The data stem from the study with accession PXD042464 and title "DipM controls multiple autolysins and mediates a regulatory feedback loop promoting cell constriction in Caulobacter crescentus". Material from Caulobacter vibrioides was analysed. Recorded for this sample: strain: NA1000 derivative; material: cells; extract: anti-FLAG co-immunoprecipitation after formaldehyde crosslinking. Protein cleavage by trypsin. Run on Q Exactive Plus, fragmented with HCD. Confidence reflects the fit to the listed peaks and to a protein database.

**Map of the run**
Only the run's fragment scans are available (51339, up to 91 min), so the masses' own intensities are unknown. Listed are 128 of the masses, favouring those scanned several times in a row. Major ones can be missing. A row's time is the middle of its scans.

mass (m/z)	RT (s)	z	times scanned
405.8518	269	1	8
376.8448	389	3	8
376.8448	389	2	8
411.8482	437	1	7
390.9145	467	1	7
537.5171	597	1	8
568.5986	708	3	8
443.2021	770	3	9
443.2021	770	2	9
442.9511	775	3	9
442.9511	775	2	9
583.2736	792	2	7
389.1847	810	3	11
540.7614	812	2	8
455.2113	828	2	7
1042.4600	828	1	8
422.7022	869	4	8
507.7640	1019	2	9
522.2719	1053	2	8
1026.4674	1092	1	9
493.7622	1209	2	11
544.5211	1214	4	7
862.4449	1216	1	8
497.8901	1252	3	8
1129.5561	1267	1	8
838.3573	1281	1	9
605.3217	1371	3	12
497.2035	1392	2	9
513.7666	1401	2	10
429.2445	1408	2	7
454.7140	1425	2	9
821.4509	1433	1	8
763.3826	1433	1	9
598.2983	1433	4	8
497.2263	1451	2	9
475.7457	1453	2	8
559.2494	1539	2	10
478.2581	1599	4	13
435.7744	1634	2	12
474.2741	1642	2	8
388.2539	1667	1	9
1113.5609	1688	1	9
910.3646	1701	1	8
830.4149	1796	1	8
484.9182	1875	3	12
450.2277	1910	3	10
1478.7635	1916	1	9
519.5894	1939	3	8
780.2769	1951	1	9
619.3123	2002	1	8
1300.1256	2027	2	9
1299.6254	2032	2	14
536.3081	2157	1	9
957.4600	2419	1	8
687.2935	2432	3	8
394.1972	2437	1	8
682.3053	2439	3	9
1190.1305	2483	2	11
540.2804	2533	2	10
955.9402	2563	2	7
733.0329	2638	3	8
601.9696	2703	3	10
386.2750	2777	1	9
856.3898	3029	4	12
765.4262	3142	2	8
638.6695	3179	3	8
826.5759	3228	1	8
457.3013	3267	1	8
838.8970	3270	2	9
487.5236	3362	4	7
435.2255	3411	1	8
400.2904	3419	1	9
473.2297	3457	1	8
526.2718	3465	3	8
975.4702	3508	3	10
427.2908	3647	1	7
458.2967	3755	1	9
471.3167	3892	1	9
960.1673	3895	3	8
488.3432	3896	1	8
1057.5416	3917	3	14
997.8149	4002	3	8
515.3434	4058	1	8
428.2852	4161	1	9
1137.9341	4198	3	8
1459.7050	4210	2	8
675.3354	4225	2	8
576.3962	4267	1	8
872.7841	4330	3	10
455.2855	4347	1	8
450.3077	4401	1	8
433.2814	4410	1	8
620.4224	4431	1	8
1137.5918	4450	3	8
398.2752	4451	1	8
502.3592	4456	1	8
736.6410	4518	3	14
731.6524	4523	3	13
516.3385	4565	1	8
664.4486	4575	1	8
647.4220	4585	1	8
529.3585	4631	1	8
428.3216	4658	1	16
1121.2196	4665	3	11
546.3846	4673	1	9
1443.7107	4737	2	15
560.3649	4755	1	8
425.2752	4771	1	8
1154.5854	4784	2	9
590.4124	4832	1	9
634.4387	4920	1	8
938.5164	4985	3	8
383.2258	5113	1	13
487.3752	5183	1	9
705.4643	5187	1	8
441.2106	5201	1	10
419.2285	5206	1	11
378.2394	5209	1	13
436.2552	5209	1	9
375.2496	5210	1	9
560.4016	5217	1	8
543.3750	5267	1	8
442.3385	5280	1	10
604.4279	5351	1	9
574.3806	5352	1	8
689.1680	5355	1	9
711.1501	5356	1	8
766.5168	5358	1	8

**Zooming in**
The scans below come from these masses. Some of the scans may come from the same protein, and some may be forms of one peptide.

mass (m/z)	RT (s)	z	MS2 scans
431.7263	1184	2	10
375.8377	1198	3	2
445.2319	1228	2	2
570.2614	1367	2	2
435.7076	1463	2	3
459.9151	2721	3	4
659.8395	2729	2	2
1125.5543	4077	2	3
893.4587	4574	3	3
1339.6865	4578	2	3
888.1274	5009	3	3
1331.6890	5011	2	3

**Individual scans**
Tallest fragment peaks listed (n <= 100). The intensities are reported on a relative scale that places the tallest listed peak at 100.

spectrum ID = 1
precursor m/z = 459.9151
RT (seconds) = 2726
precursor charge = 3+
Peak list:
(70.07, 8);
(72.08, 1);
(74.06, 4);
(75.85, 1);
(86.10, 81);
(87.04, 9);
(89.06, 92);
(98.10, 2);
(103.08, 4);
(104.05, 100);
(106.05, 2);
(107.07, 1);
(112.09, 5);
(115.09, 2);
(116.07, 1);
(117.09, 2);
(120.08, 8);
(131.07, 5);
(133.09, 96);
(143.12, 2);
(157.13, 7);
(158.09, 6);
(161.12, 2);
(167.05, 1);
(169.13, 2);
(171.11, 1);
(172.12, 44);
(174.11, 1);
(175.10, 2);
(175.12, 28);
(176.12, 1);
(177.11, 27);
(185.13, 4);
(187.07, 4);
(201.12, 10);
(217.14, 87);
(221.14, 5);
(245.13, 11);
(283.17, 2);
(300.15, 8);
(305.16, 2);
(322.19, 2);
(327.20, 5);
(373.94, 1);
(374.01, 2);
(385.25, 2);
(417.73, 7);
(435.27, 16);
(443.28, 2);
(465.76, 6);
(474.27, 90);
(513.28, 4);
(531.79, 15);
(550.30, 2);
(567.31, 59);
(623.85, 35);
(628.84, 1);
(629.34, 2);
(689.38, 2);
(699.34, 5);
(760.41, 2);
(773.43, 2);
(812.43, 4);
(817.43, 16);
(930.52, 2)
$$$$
Identified fragments: imm. L/I 86.10; imm. M 104.05; imm. R-NH3 112.09; imm. F 120.08; internal-IG-CO 143.12; internal-LA-CO 157.13; y1-NH3 158.09; internal-IG 171.11; y1 175.12; internal-LA 185.13; internal-AD 187.07; a2 217.14; b2 245.13; internal-LAD 300.15; y2-NH3 305.16; y2 322.19; y7^2 417.73; y3 435.27; y8-NH3^2 465.76; y8^2 474.27; y9^2 531.79; y4 550.30; y10^2 567.31; y11^2 623.85; y5-NH3 689.38; y6-NH3 760.41; y7-NH3 817.43; y8-NH3 930.52
Possible identities: {"MLADIGARDLFR": "99%"}
Protein: Soluble lytic murein transglycosylase SdpA (sdpA, A0A0H3C7P1)

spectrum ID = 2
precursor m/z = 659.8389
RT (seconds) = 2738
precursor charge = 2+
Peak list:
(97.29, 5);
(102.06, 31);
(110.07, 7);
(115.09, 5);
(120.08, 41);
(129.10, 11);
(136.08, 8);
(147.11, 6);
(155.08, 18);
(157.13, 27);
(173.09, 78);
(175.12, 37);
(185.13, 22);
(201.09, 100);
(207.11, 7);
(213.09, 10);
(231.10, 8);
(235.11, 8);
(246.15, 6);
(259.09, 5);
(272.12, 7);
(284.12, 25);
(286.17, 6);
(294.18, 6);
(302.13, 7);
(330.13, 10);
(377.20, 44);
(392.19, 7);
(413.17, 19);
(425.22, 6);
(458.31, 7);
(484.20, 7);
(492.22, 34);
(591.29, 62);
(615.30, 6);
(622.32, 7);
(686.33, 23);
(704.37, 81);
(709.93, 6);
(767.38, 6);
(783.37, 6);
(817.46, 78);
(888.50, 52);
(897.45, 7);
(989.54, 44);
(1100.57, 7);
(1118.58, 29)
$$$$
Identified fragments: imm. E 102.06; internal-AL-CO 157.13; a2 173.09; y1 175.12; internal-AL 185.13; b2 201.09; internal-ET-H2O 213.09; internal-ET 231.10; y2 246.15; internal-EE 259.09; internal-TAL 286.17; a3 302.13; b3 330.13; y3 377.20; b4-H2O 413.17; b5-H2O 484.20; y4 492.22; y5 591.29; b6 615.30; y6 704.37; y7 817.46; y8 888.50; y9 989.54; y10-H2O 1100.57; y10 1118.58
Possible identities: {"AEETALLVDMAR": "99%"}
Protein: Soluble lytic murein transglycosylase SdpA (sdpA, A0A0H3C7P1)

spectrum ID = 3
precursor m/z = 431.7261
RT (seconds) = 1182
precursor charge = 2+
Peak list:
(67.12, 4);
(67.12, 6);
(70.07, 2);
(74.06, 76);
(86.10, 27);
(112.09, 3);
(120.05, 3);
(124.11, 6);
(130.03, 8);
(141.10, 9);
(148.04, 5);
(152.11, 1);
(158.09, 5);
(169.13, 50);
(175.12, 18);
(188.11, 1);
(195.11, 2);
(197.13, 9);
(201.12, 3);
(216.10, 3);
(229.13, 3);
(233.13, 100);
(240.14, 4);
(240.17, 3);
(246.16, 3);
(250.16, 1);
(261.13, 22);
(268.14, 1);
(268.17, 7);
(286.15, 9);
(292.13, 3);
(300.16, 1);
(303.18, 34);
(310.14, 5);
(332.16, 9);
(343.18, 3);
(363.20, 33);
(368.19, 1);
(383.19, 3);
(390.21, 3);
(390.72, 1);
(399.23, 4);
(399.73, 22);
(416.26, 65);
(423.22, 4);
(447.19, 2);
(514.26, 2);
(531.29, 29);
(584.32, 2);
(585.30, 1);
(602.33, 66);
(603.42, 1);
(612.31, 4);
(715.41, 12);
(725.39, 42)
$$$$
Identified fragments: imm. L/I 86.10; imm. R-NH3 112.09; a1 120.05; y1-NH3 158.09; y1 175.12; b2-CH4SO 197.13; y2-NH3 229.13; a2 233.13; y2 246.16; b2 261.13; b3-CH4SO 268.17; y3-NH3 286.15; internal-LAD 300.16; y3 303.18; b3 332.16; b4-CH4SO 383.19; y4-NH3 399.23; parent-CH4SO^2 399.73; y4 416.26; parent-NH3^2 423.22; b4 447.19; y5-NH3 514.26; y5 531.29; y6-H2O 584.32; y6-NH3 585.30; y6 602.33; y7 715.41
Possible identities: {"M(+15.99)LADIGAR": "99%"}
Protein: Soluble lytic murein transglycosylase SdpA (sdpA, A0A0H3C7P1)

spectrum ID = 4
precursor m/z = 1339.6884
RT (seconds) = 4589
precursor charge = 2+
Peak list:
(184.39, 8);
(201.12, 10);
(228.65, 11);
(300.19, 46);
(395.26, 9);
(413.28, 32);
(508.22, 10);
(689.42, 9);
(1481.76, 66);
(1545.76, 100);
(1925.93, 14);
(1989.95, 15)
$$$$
Identified fragments: b2 201.12; b3 300.19; b4-H2O 395.26; b4 413.28; y4 508.22; b6 689.42; y14-CH4SO 1481.76; y14 1545.76; y18 1989.95
Possible identities: {"SLVLYIDDTLPNAEETALLVDM(+15.99)AR": "90%"}
Protein: Soluble lytic murein transglycosylase SdpA (sdpA, A0A0H3C7P1)

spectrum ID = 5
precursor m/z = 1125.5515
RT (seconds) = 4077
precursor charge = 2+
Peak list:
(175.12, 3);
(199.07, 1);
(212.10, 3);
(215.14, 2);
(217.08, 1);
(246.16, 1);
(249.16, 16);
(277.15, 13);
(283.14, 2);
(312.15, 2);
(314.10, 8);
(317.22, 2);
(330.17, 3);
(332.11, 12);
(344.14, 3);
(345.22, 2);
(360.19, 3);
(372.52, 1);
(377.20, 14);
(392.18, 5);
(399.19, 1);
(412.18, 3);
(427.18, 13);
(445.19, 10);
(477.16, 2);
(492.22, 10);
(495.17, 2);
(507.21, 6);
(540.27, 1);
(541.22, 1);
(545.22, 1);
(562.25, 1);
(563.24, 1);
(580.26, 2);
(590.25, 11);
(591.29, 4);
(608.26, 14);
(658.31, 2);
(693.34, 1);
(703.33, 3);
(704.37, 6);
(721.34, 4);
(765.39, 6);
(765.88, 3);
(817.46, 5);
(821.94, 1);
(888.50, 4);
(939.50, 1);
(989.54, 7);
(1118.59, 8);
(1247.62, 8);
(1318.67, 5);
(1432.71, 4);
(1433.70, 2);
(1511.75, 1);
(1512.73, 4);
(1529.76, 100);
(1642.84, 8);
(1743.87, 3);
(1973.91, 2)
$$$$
Against scan 2, this peptide measures about 931.43 Da heavier. Recurring here: that scan's y3, y4, y5, y6, y7, y8, y9 and y10.
Identified fragments: y1 175.12; internal-DT-H2O 199.07; internal-PN 212.10; internal-TL 215.14; internal-DT 217.08; y2 246.16; a2 249.16; b2 277.15; internal-PNA 283.14; internal-DTL-H2O 312.15; internal-DDT-H2O 314.10; internal-DTL 330.17; internal-DDT 332.11; internal-IDD 344.14; y3 377.20; b3 392.18; internal-PNAE 412.18; internal-IDDT 445.19; y4 492.22; b4 507.21; internal-PNAEE 541.22; a5 580.26; b5-H2O 590.25; y5 591.29; b5 608.26; a6 693.34; b6-H2O 703.33; y6 704.37; b6 721.34; y14^2 765.39; y7 817.46; y15^2 821.94; y8 888.50; y9 989.54; y10 1118.59; y11 1247.62; y12 1318.67; y13 1432.71; y14-H2O 1511.75; y14-NH3 1512.73; y14 1529.76; y15 1642.84; y16 1743.87
Possible identities: {"YIDDTLPNAEETALLVDMAR": "99%"}
Protein: Soluble lytic murein transglycosylase SdpA (sdpA, A0A0H3C7P1)

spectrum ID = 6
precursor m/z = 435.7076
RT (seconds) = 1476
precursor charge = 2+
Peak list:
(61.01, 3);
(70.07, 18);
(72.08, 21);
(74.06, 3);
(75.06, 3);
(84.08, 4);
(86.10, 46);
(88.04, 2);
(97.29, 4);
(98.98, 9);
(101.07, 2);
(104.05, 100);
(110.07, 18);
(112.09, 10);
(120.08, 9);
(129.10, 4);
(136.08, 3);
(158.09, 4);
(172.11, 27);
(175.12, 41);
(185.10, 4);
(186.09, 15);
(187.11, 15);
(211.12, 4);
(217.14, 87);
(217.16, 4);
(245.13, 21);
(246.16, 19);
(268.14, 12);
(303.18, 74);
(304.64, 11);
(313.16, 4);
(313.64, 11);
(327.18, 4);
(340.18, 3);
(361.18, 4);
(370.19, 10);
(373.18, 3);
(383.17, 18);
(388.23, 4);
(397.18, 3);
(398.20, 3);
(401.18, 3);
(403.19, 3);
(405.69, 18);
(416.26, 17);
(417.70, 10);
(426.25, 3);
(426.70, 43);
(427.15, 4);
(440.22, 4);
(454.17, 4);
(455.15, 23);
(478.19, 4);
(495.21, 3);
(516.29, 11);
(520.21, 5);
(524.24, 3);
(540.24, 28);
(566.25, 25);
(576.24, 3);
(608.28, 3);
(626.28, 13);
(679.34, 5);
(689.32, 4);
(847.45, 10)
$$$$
Relative to scan 3, the neutral mass is about 7.96 Da heavier. The peaks in common include scan 3's y1, y2, y3 and y4. Moved by the same mass: that scan's b4 to 455.15.
Identified fragments: imm. L/I 86.10; imm. M 104.05; imm. R-NH3 112.09; y1-NH3 158.09; y1 175.12; a2 217.14; b2 245.13; y2 246.16; y3 303.18; y6-H2O^2 304.64; y6^2 313.64; y7-H2O^2 361.18; y7^2 370.19; y4 416.26; parent-H2O^2 426.70; b4 455.15; y6-H2O 608.28; y6 626.28
Possible identities: {"MLADIGAR with an aluminium ion in place of three protons (+23.958 Da); the site is not settled": "90%"}
Protein: Soluble lytic murein transglycosylase SdpA (sdpA, A0A0H3C7P1)

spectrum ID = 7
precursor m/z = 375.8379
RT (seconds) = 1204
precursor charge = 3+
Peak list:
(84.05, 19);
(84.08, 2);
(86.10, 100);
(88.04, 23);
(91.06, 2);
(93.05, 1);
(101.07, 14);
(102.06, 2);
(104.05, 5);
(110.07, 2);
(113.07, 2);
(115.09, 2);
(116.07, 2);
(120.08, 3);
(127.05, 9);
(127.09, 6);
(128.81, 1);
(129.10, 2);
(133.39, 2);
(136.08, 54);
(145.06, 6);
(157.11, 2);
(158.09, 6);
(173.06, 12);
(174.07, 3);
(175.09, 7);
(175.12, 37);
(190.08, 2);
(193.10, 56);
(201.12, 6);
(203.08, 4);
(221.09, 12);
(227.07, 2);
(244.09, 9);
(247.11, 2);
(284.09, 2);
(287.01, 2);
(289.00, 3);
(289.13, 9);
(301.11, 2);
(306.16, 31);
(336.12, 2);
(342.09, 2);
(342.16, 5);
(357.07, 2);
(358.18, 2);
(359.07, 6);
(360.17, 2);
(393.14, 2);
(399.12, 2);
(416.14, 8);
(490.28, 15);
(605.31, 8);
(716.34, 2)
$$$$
Identified fragments: imm. Q-NH3 84.05; imm. L/I 86.10; imm. D 88.04; imm. Q 101.07; imm. M 104.05; imm. Y 136.08; internal-GD-CO 145.06; y1-H2O 157.11; y1-NH3 158.09; internal-GD 173.06; y1 175.12; a2 193.10; b2-H2O 203.08; b2 221.09; internal-DQ 244.09; y2-NH3 289.13; internal-GDQ 301.11; y2 306.16; internal-YGD 336.12; y6-H2O^2 358.18; y3-NH3 360.17; b4 393.14; internal-GDQD 416.14; y4 490.28; y5 605.31; y6-NH3 716.34
Possible identities: {"GYGDQDLAMR": "99%"}
Protein: Soluble lytic murein transglycosylase SdpA (sdpA, A0A0H3C7P1)

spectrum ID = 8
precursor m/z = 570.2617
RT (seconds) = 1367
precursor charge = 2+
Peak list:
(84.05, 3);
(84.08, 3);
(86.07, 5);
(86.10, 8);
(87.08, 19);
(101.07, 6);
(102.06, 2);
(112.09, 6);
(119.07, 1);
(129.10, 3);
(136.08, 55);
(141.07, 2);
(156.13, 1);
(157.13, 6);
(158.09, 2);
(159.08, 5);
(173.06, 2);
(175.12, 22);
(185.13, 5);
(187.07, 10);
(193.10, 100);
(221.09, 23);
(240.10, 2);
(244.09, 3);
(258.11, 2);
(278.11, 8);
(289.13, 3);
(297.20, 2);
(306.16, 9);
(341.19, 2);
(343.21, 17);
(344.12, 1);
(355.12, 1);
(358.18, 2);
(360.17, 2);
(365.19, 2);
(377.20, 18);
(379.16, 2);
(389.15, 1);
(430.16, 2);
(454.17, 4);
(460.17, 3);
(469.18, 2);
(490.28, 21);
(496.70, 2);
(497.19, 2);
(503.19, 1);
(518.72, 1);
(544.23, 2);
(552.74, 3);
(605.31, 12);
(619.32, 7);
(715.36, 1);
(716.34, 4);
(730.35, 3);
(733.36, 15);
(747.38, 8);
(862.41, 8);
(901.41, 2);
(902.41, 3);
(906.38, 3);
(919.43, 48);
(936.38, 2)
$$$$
Identified fragments: no ion series assigned
Possible identities: unassigned

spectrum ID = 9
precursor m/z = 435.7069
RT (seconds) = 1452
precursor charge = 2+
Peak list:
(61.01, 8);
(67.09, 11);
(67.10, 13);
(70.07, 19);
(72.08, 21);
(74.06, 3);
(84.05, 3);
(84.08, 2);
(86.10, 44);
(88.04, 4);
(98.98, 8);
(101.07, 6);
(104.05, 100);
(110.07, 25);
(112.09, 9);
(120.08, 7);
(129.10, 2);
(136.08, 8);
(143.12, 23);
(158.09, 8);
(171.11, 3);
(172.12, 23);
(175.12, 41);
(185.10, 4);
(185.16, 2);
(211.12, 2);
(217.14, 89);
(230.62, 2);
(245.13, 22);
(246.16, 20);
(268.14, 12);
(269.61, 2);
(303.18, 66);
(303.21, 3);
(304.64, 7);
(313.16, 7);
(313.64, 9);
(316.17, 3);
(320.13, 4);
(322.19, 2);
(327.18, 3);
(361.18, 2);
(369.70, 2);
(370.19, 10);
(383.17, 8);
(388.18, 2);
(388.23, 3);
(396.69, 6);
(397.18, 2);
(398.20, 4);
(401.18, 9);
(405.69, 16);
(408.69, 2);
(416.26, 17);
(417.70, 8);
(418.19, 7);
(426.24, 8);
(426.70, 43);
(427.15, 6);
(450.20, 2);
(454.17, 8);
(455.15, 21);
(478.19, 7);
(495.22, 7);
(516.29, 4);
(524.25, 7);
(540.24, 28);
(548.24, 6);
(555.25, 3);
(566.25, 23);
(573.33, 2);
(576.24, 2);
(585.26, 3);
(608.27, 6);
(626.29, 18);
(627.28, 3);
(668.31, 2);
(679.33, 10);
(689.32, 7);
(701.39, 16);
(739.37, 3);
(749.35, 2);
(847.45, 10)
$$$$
Same precursor as scan 6 and at about the same time. Recurring here: scan 6's b4, y1, y2, y3, y4, y6, y6^2 and y7^2.
Identified fragments: imm. L/I 86.10; imm. M 104.05; imm. R-NH3 112.09; internal-IG-CO 143.12; y1-NH3 158.09; internal-IG 171.11; y1 175.12; a2 217.14; b2 245.13; y2 246.16; y5-NH3^2 269.61; y3 303.18; y6-H2O^2 304.64; y6^2 313.64; b3 316.17; y7-H2O^2 361.18; y7^2 370.19; y4 416.26; parent-H2O^2 426.70; b4 455.15; y5 555.25; y6-H2O 608.27; y6 626.29; y7 739.37
Possible identities: {"MLADIGAR with an aluminium ion in place of three protons (+23.958 Da) (unlocalised)": "90%"}
Protein: Soluble lytic murein transglycosylase SdpA (sdpA, A0A0H3C7P1)

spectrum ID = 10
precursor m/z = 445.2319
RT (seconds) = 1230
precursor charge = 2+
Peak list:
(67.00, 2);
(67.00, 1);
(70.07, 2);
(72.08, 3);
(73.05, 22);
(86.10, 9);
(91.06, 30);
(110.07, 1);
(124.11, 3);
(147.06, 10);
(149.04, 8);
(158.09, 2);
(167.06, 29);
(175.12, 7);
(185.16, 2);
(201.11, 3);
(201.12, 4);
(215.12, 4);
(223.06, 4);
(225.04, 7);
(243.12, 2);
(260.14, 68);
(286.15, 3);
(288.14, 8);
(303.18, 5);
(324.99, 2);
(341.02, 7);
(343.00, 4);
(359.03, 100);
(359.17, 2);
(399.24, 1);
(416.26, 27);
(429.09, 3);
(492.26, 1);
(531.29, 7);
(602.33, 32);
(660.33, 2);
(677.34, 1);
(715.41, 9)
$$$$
Against scan 6, the neutral mass is about 19.05 Da heavier. The peaks in common include that scan's y1, y3 and y4.
Identified fragments: imm. L/I 86.10; a1 147.06; y1-NH3 158.09; y1 175.12; a2 260.14; y3-NH3 286.15; b2 288.14; y3 303.18; b3 359.17; y4-NH3 399.24; y4 416.26; y5 531.29; y6 602.33; y7 715.41
Possible identities: {"(+43.01)-MLADIGAR": "90%"}
Protein: Soluble lytic murein transglycosylase SdpA (sdpA, A0A0H3C7P1)

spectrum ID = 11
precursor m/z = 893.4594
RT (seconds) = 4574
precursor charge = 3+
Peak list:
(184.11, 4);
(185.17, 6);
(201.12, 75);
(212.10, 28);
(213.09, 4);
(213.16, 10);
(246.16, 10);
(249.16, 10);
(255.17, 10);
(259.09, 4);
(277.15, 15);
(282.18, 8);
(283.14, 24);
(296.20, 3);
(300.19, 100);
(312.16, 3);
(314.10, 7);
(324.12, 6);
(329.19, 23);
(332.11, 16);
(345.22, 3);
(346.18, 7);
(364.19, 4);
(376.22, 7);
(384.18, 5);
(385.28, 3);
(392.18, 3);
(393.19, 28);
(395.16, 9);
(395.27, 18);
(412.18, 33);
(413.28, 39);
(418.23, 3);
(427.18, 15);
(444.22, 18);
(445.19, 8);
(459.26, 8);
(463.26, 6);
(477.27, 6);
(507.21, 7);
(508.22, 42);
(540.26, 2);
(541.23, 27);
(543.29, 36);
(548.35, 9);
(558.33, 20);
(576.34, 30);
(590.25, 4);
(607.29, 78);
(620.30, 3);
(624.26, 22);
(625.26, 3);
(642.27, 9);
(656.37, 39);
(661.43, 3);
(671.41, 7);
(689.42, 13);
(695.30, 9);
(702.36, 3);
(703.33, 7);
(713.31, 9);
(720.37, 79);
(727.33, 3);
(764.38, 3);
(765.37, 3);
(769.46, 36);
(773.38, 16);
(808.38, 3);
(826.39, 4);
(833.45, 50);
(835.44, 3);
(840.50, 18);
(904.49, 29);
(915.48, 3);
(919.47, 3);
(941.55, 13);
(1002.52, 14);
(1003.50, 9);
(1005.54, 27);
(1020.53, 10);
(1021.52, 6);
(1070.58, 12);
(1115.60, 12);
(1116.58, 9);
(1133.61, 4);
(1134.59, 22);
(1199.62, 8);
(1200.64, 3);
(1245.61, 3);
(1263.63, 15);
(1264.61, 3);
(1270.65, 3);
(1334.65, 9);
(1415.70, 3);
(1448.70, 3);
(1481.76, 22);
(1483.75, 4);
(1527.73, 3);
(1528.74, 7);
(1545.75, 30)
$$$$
Same neutral mass as scan 4, at another charge and at about the same time. The peaks in common include that scan's b2, b3, b4, b6, y4 and y14.
Identified fragments: internal-PN-CO 184.11; internal-LV-CO 185.17; b2 201.12; internal-PN 212.10; internal-LV 213.16; y2 246.16; internal-LY-CO 249.16; internal-EE 259.09; internal-LY 277.15; b3-H2O 282.18; internal-PNA 283.14; b3 300.19; internal-DDT-H2O 314.10; y3-CH4SO 329.19; internal-DDT 332.11; internal-VLY 376.22; a4 385.28; internal-YID 392.18; y3 393.19; b4-H2O 395.27; internal-PNAE 412.18; b4 413.28; y4-CH4SO 444.22; internal-IDDT 445.19; internal-YIDD 507.21; y4 508.22; internal-PNAEE 541.23; y5-CH4SO 543.29; a5 548.35; b5 576.34; y5 607.29; internal-PNAEET 642.27; y6-CH4SO 656.37; a6 661.43; b6-H2O 671.41; b6 689.42; y6-H2O 702.36; y6 720.37; y14-H2O^2 764.38; y7-CH4SO 769.46; y14^2 773.38; y7 833.45; y8-CH4SO 840.50; y8 904.49; b8 919.47; y9-CH4SO 941.55; b9-H2O 1002.52; y9 1005.54; b9 1020.53; y10-CH4SO 1070.58; b10-H2O 1115.60; y10-H2O 1116.58; b10 1133.61; y10 1134.59; y11-CH4SO 1199.62; y11-H2O 1245.61; y11 1263.63; y12 1334.65; y13 1448.70; y14-CH4SO 1481.76; y14-NH3 1528.74; y14 1545.75
Possible identities: {"SLVLYIDDTLPNAEETALLVDM(+15.99)AR": "99%"}
Protein: Soluble lytic murein transglycosylase SdpA (sdpA, A0A0H3C7P1)

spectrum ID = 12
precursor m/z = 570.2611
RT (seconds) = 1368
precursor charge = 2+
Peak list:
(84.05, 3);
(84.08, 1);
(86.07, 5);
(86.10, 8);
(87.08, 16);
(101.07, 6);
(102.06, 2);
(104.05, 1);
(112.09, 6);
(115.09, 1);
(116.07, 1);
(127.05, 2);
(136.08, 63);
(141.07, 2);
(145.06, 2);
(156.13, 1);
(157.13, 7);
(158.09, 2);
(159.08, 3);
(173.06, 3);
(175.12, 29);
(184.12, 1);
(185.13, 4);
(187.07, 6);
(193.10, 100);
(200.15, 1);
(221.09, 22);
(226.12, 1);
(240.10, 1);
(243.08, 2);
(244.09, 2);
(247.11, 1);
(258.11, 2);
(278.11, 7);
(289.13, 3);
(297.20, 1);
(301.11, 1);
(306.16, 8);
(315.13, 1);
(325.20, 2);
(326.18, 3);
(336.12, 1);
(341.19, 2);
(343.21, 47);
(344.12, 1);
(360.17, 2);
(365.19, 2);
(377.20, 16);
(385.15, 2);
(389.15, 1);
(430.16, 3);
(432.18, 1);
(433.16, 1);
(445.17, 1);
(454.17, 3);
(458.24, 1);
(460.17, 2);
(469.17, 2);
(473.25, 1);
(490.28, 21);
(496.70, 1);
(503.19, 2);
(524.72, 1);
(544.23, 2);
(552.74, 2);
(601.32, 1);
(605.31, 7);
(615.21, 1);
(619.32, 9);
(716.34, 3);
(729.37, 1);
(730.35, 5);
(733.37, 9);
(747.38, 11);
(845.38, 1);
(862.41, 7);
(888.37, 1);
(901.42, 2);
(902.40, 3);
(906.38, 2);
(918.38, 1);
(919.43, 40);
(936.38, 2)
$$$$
Identified fragments: no ion series assigned
Possible identities: no reliable match

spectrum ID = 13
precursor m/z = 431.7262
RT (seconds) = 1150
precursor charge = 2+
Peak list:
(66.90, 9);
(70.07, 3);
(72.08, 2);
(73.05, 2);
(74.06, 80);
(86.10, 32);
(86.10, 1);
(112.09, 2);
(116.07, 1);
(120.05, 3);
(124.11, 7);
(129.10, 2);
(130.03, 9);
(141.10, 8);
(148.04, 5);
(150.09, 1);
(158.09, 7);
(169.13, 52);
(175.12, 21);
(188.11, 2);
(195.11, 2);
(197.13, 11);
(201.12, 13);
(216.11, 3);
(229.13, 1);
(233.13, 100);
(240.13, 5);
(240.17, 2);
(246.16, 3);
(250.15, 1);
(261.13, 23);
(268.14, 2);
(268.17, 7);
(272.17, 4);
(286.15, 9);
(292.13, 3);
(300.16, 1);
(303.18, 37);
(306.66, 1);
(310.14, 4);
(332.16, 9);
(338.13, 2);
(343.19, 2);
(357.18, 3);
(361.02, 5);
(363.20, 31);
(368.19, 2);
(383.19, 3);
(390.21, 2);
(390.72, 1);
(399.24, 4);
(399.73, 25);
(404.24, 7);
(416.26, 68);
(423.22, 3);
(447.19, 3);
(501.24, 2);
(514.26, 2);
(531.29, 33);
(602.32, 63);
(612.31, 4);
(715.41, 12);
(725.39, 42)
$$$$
The same precursor as scan 3. Recurring here: scan 3's b4, y1, y2, y3, y4, y5, y6 and y7.
Identified fragments: imm. L/I 86.10; imm. R-NH3 112.09; a1 120.05; y1-NH3 158.09; y1 175.12; b2-CH4SO 197.13; y2-NH3 229.13; a2 233.13; y2 246.16; b2 261.13; b3-CH4SO 268.17; y3-NH3 286.15; internal-LAD 300.16; y3 303.18; b3 332.16; internal-ADIG 357.18; b4-CH4SO 383.19; y4-NH3 399.24; parent-CH4SO^2 399.73; y4 416.26; parent-NH3^2 423.22; b4 447.19; y5-NH3 514.26; y5 531.29; y6 602.32; y7 715.41
Possible identities: {"M(+15.99)LADIGAR": "99%"}
Protein: Soluble lytic murein transglycosylase SdpA (sdpA, A0A0H3C7P1)

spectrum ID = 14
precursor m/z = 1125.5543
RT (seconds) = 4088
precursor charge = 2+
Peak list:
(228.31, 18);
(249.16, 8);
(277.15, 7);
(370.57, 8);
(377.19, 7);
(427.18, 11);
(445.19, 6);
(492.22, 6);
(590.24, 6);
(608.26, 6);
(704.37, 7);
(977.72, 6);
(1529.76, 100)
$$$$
The same precursor as scan 5 and at about the same time. Recurring here: that scan's b2, y3, y4, y6 and y14.
Identified fragments: a2 249.16; b2 277.15; y3 377.19; internal-IDDT 445.19; y4 492.22; b5-H2O 590.24; y6 704.37; y14 1529.76
Possible identities: {"YIDDTLPNAEETALLVDMAR": "90%"}
Protein: Soluble lytic murein transglycosylase SdpA (sdpA, A0A0H3C7P1)

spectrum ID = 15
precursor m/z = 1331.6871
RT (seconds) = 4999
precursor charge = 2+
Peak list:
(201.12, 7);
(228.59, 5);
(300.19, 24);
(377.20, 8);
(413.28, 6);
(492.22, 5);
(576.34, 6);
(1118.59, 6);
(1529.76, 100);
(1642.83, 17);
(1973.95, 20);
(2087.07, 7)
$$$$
Against scan 11, the neutral mass is about 16.00 Da lighter. Recurring here: that scan's b2, b3, b4 and b5. Moved by the same mass: that scan's y3 to 377.20, y4 to 492.22, y10 to 1118.59, y14 to 1529.76.
Identified fragments: b2 201.12; b3 300.19; y3 377.20; b4 413.28; y4 492.22; b5 576.34; y10 1118.59; y14 1529.76; y15 1642.83; y18 1973.95; y19 2087.07
Possible identities: {"SLVLYIDDTLPNAEETALLVDMAR": "90%"}
Protein: Soluble lytic murein transglycosylase SdpA (sdpA, A0A0H3C7P1)

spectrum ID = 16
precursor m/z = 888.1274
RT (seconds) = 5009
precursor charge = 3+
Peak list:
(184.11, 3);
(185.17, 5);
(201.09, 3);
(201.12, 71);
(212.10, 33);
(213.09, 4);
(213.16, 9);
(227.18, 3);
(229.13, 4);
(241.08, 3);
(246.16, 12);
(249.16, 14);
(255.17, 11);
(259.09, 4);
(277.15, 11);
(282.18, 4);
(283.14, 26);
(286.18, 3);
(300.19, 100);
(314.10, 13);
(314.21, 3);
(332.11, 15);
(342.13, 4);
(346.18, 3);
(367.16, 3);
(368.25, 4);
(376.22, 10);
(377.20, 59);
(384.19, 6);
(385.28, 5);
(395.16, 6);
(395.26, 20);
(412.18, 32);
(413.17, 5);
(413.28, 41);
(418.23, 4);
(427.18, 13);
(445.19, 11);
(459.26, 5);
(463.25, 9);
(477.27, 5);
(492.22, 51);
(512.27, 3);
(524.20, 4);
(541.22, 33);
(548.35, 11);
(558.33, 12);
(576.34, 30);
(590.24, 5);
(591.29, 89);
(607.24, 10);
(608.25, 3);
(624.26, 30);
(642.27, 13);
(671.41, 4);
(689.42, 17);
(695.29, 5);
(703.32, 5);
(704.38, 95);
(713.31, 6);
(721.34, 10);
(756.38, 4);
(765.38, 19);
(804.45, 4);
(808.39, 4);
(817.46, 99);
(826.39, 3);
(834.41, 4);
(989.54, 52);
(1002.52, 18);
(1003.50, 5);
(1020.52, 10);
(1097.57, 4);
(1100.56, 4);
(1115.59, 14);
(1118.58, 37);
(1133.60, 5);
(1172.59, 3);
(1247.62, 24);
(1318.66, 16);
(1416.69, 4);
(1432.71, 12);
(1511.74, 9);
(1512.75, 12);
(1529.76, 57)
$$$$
The same neutral mass as scan 15, in a different charge state and at about the same time. Shared peaks include scan 15's b2, b3, b4, b5, y3, y4, y10 and y14.
Identified fragments: internal-PN-CO 184.11; internal-LV-CO 185.17; internal-AE 201.09; b2 201.12; internal-PN 212.10; internal-LV 213.16; internal-LL 227.18; y2-NH3 229.13; internal-EE-H2O 241.08; y2 246.16; internal-LY-CO 249.16; internal-EE 259.09; internal-LY 277.15; b3-H2O 282.18; internal-PNA 283.14; internal-TAL 286.18; b3 300.19; internal-DDT-H2O 314.10; internal-DDT 332.11; internal-VLY 376.22; y3 377.20; a4 385.28; b4-H2O 395.26; internal-PNAE 412.18; b4 413.28; internal-IDDT 445.19; y4 492.22; internal-PNAEE 541.22; a5 548.35; b5-H2O 558.33; b5 576.34; y5 591.29; internal-PNAEET 642.27; b6-H2O 671.41; b6 689.42; y6 704.38; y14-H2O^2 756.38; y14^2 765.38; b7 804.45; y7 817.46; y9 989.54; b9 1020.52; y10-H2O 1100.56; b10-H2O 1115.59; y10 1118.58; b10 1133.60; y11 1247.62; y12 1318.66; y13 1432.71; y14-H2O 1511.74; y14-H2O iso1 1512.75; y14 1529.76
Possible identities: {"SLVLYIDDTLPNAEETALLVDMAR": "99%"}
Protein: Soluble lytic murein transglycosylase SdpA (sdpA, A0A0H3C7P1)

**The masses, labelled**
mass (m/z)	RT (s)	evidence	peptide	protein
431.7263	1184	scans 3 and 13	M(+15.99)LADIGAR	sdpA
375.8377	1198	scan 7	GYGDQDLAMR	sdpA
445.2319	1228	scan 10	(+43.01)-MLADIGAR	sdpA
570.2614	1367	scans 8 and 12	unknown	-
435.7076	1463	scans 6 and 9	MLADIGAR plus an aluminium ion in place of three protons (+23.958 Da), site not determined	sdpA
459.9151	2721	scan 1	MLADIGARDLFR	sdpA
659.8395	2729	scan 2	AEETALLVDMAR	sdpA
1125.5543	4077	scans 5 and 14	YIDDTLPNAEETALLVDMAR	sdpA
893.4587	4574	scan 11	SLVLYIDDTLPNAEETALLVDM(+15.99)AR	sdpA
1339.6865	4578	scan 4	SLVLYIDDTLPNAEETALLVDM(+15.99)AR	sdpA
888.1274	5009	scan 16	SLVLYIDDTLPNAEETALLVDMAR	sdpA
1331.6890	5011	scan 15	SLVLYIDDTLPNAEETALLVDMAR	sdpA

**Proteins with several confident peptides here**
- Scans 1, 2, 3, 4, 5, 6, 7, 9, 10, 11, 13, 14, 15 and 16: 6 peptides of Soluble lytic murein transglycosylase SdpA (sdpA, A0A0H3C7P1). These scans cover residues 451-496 of its 699 residues.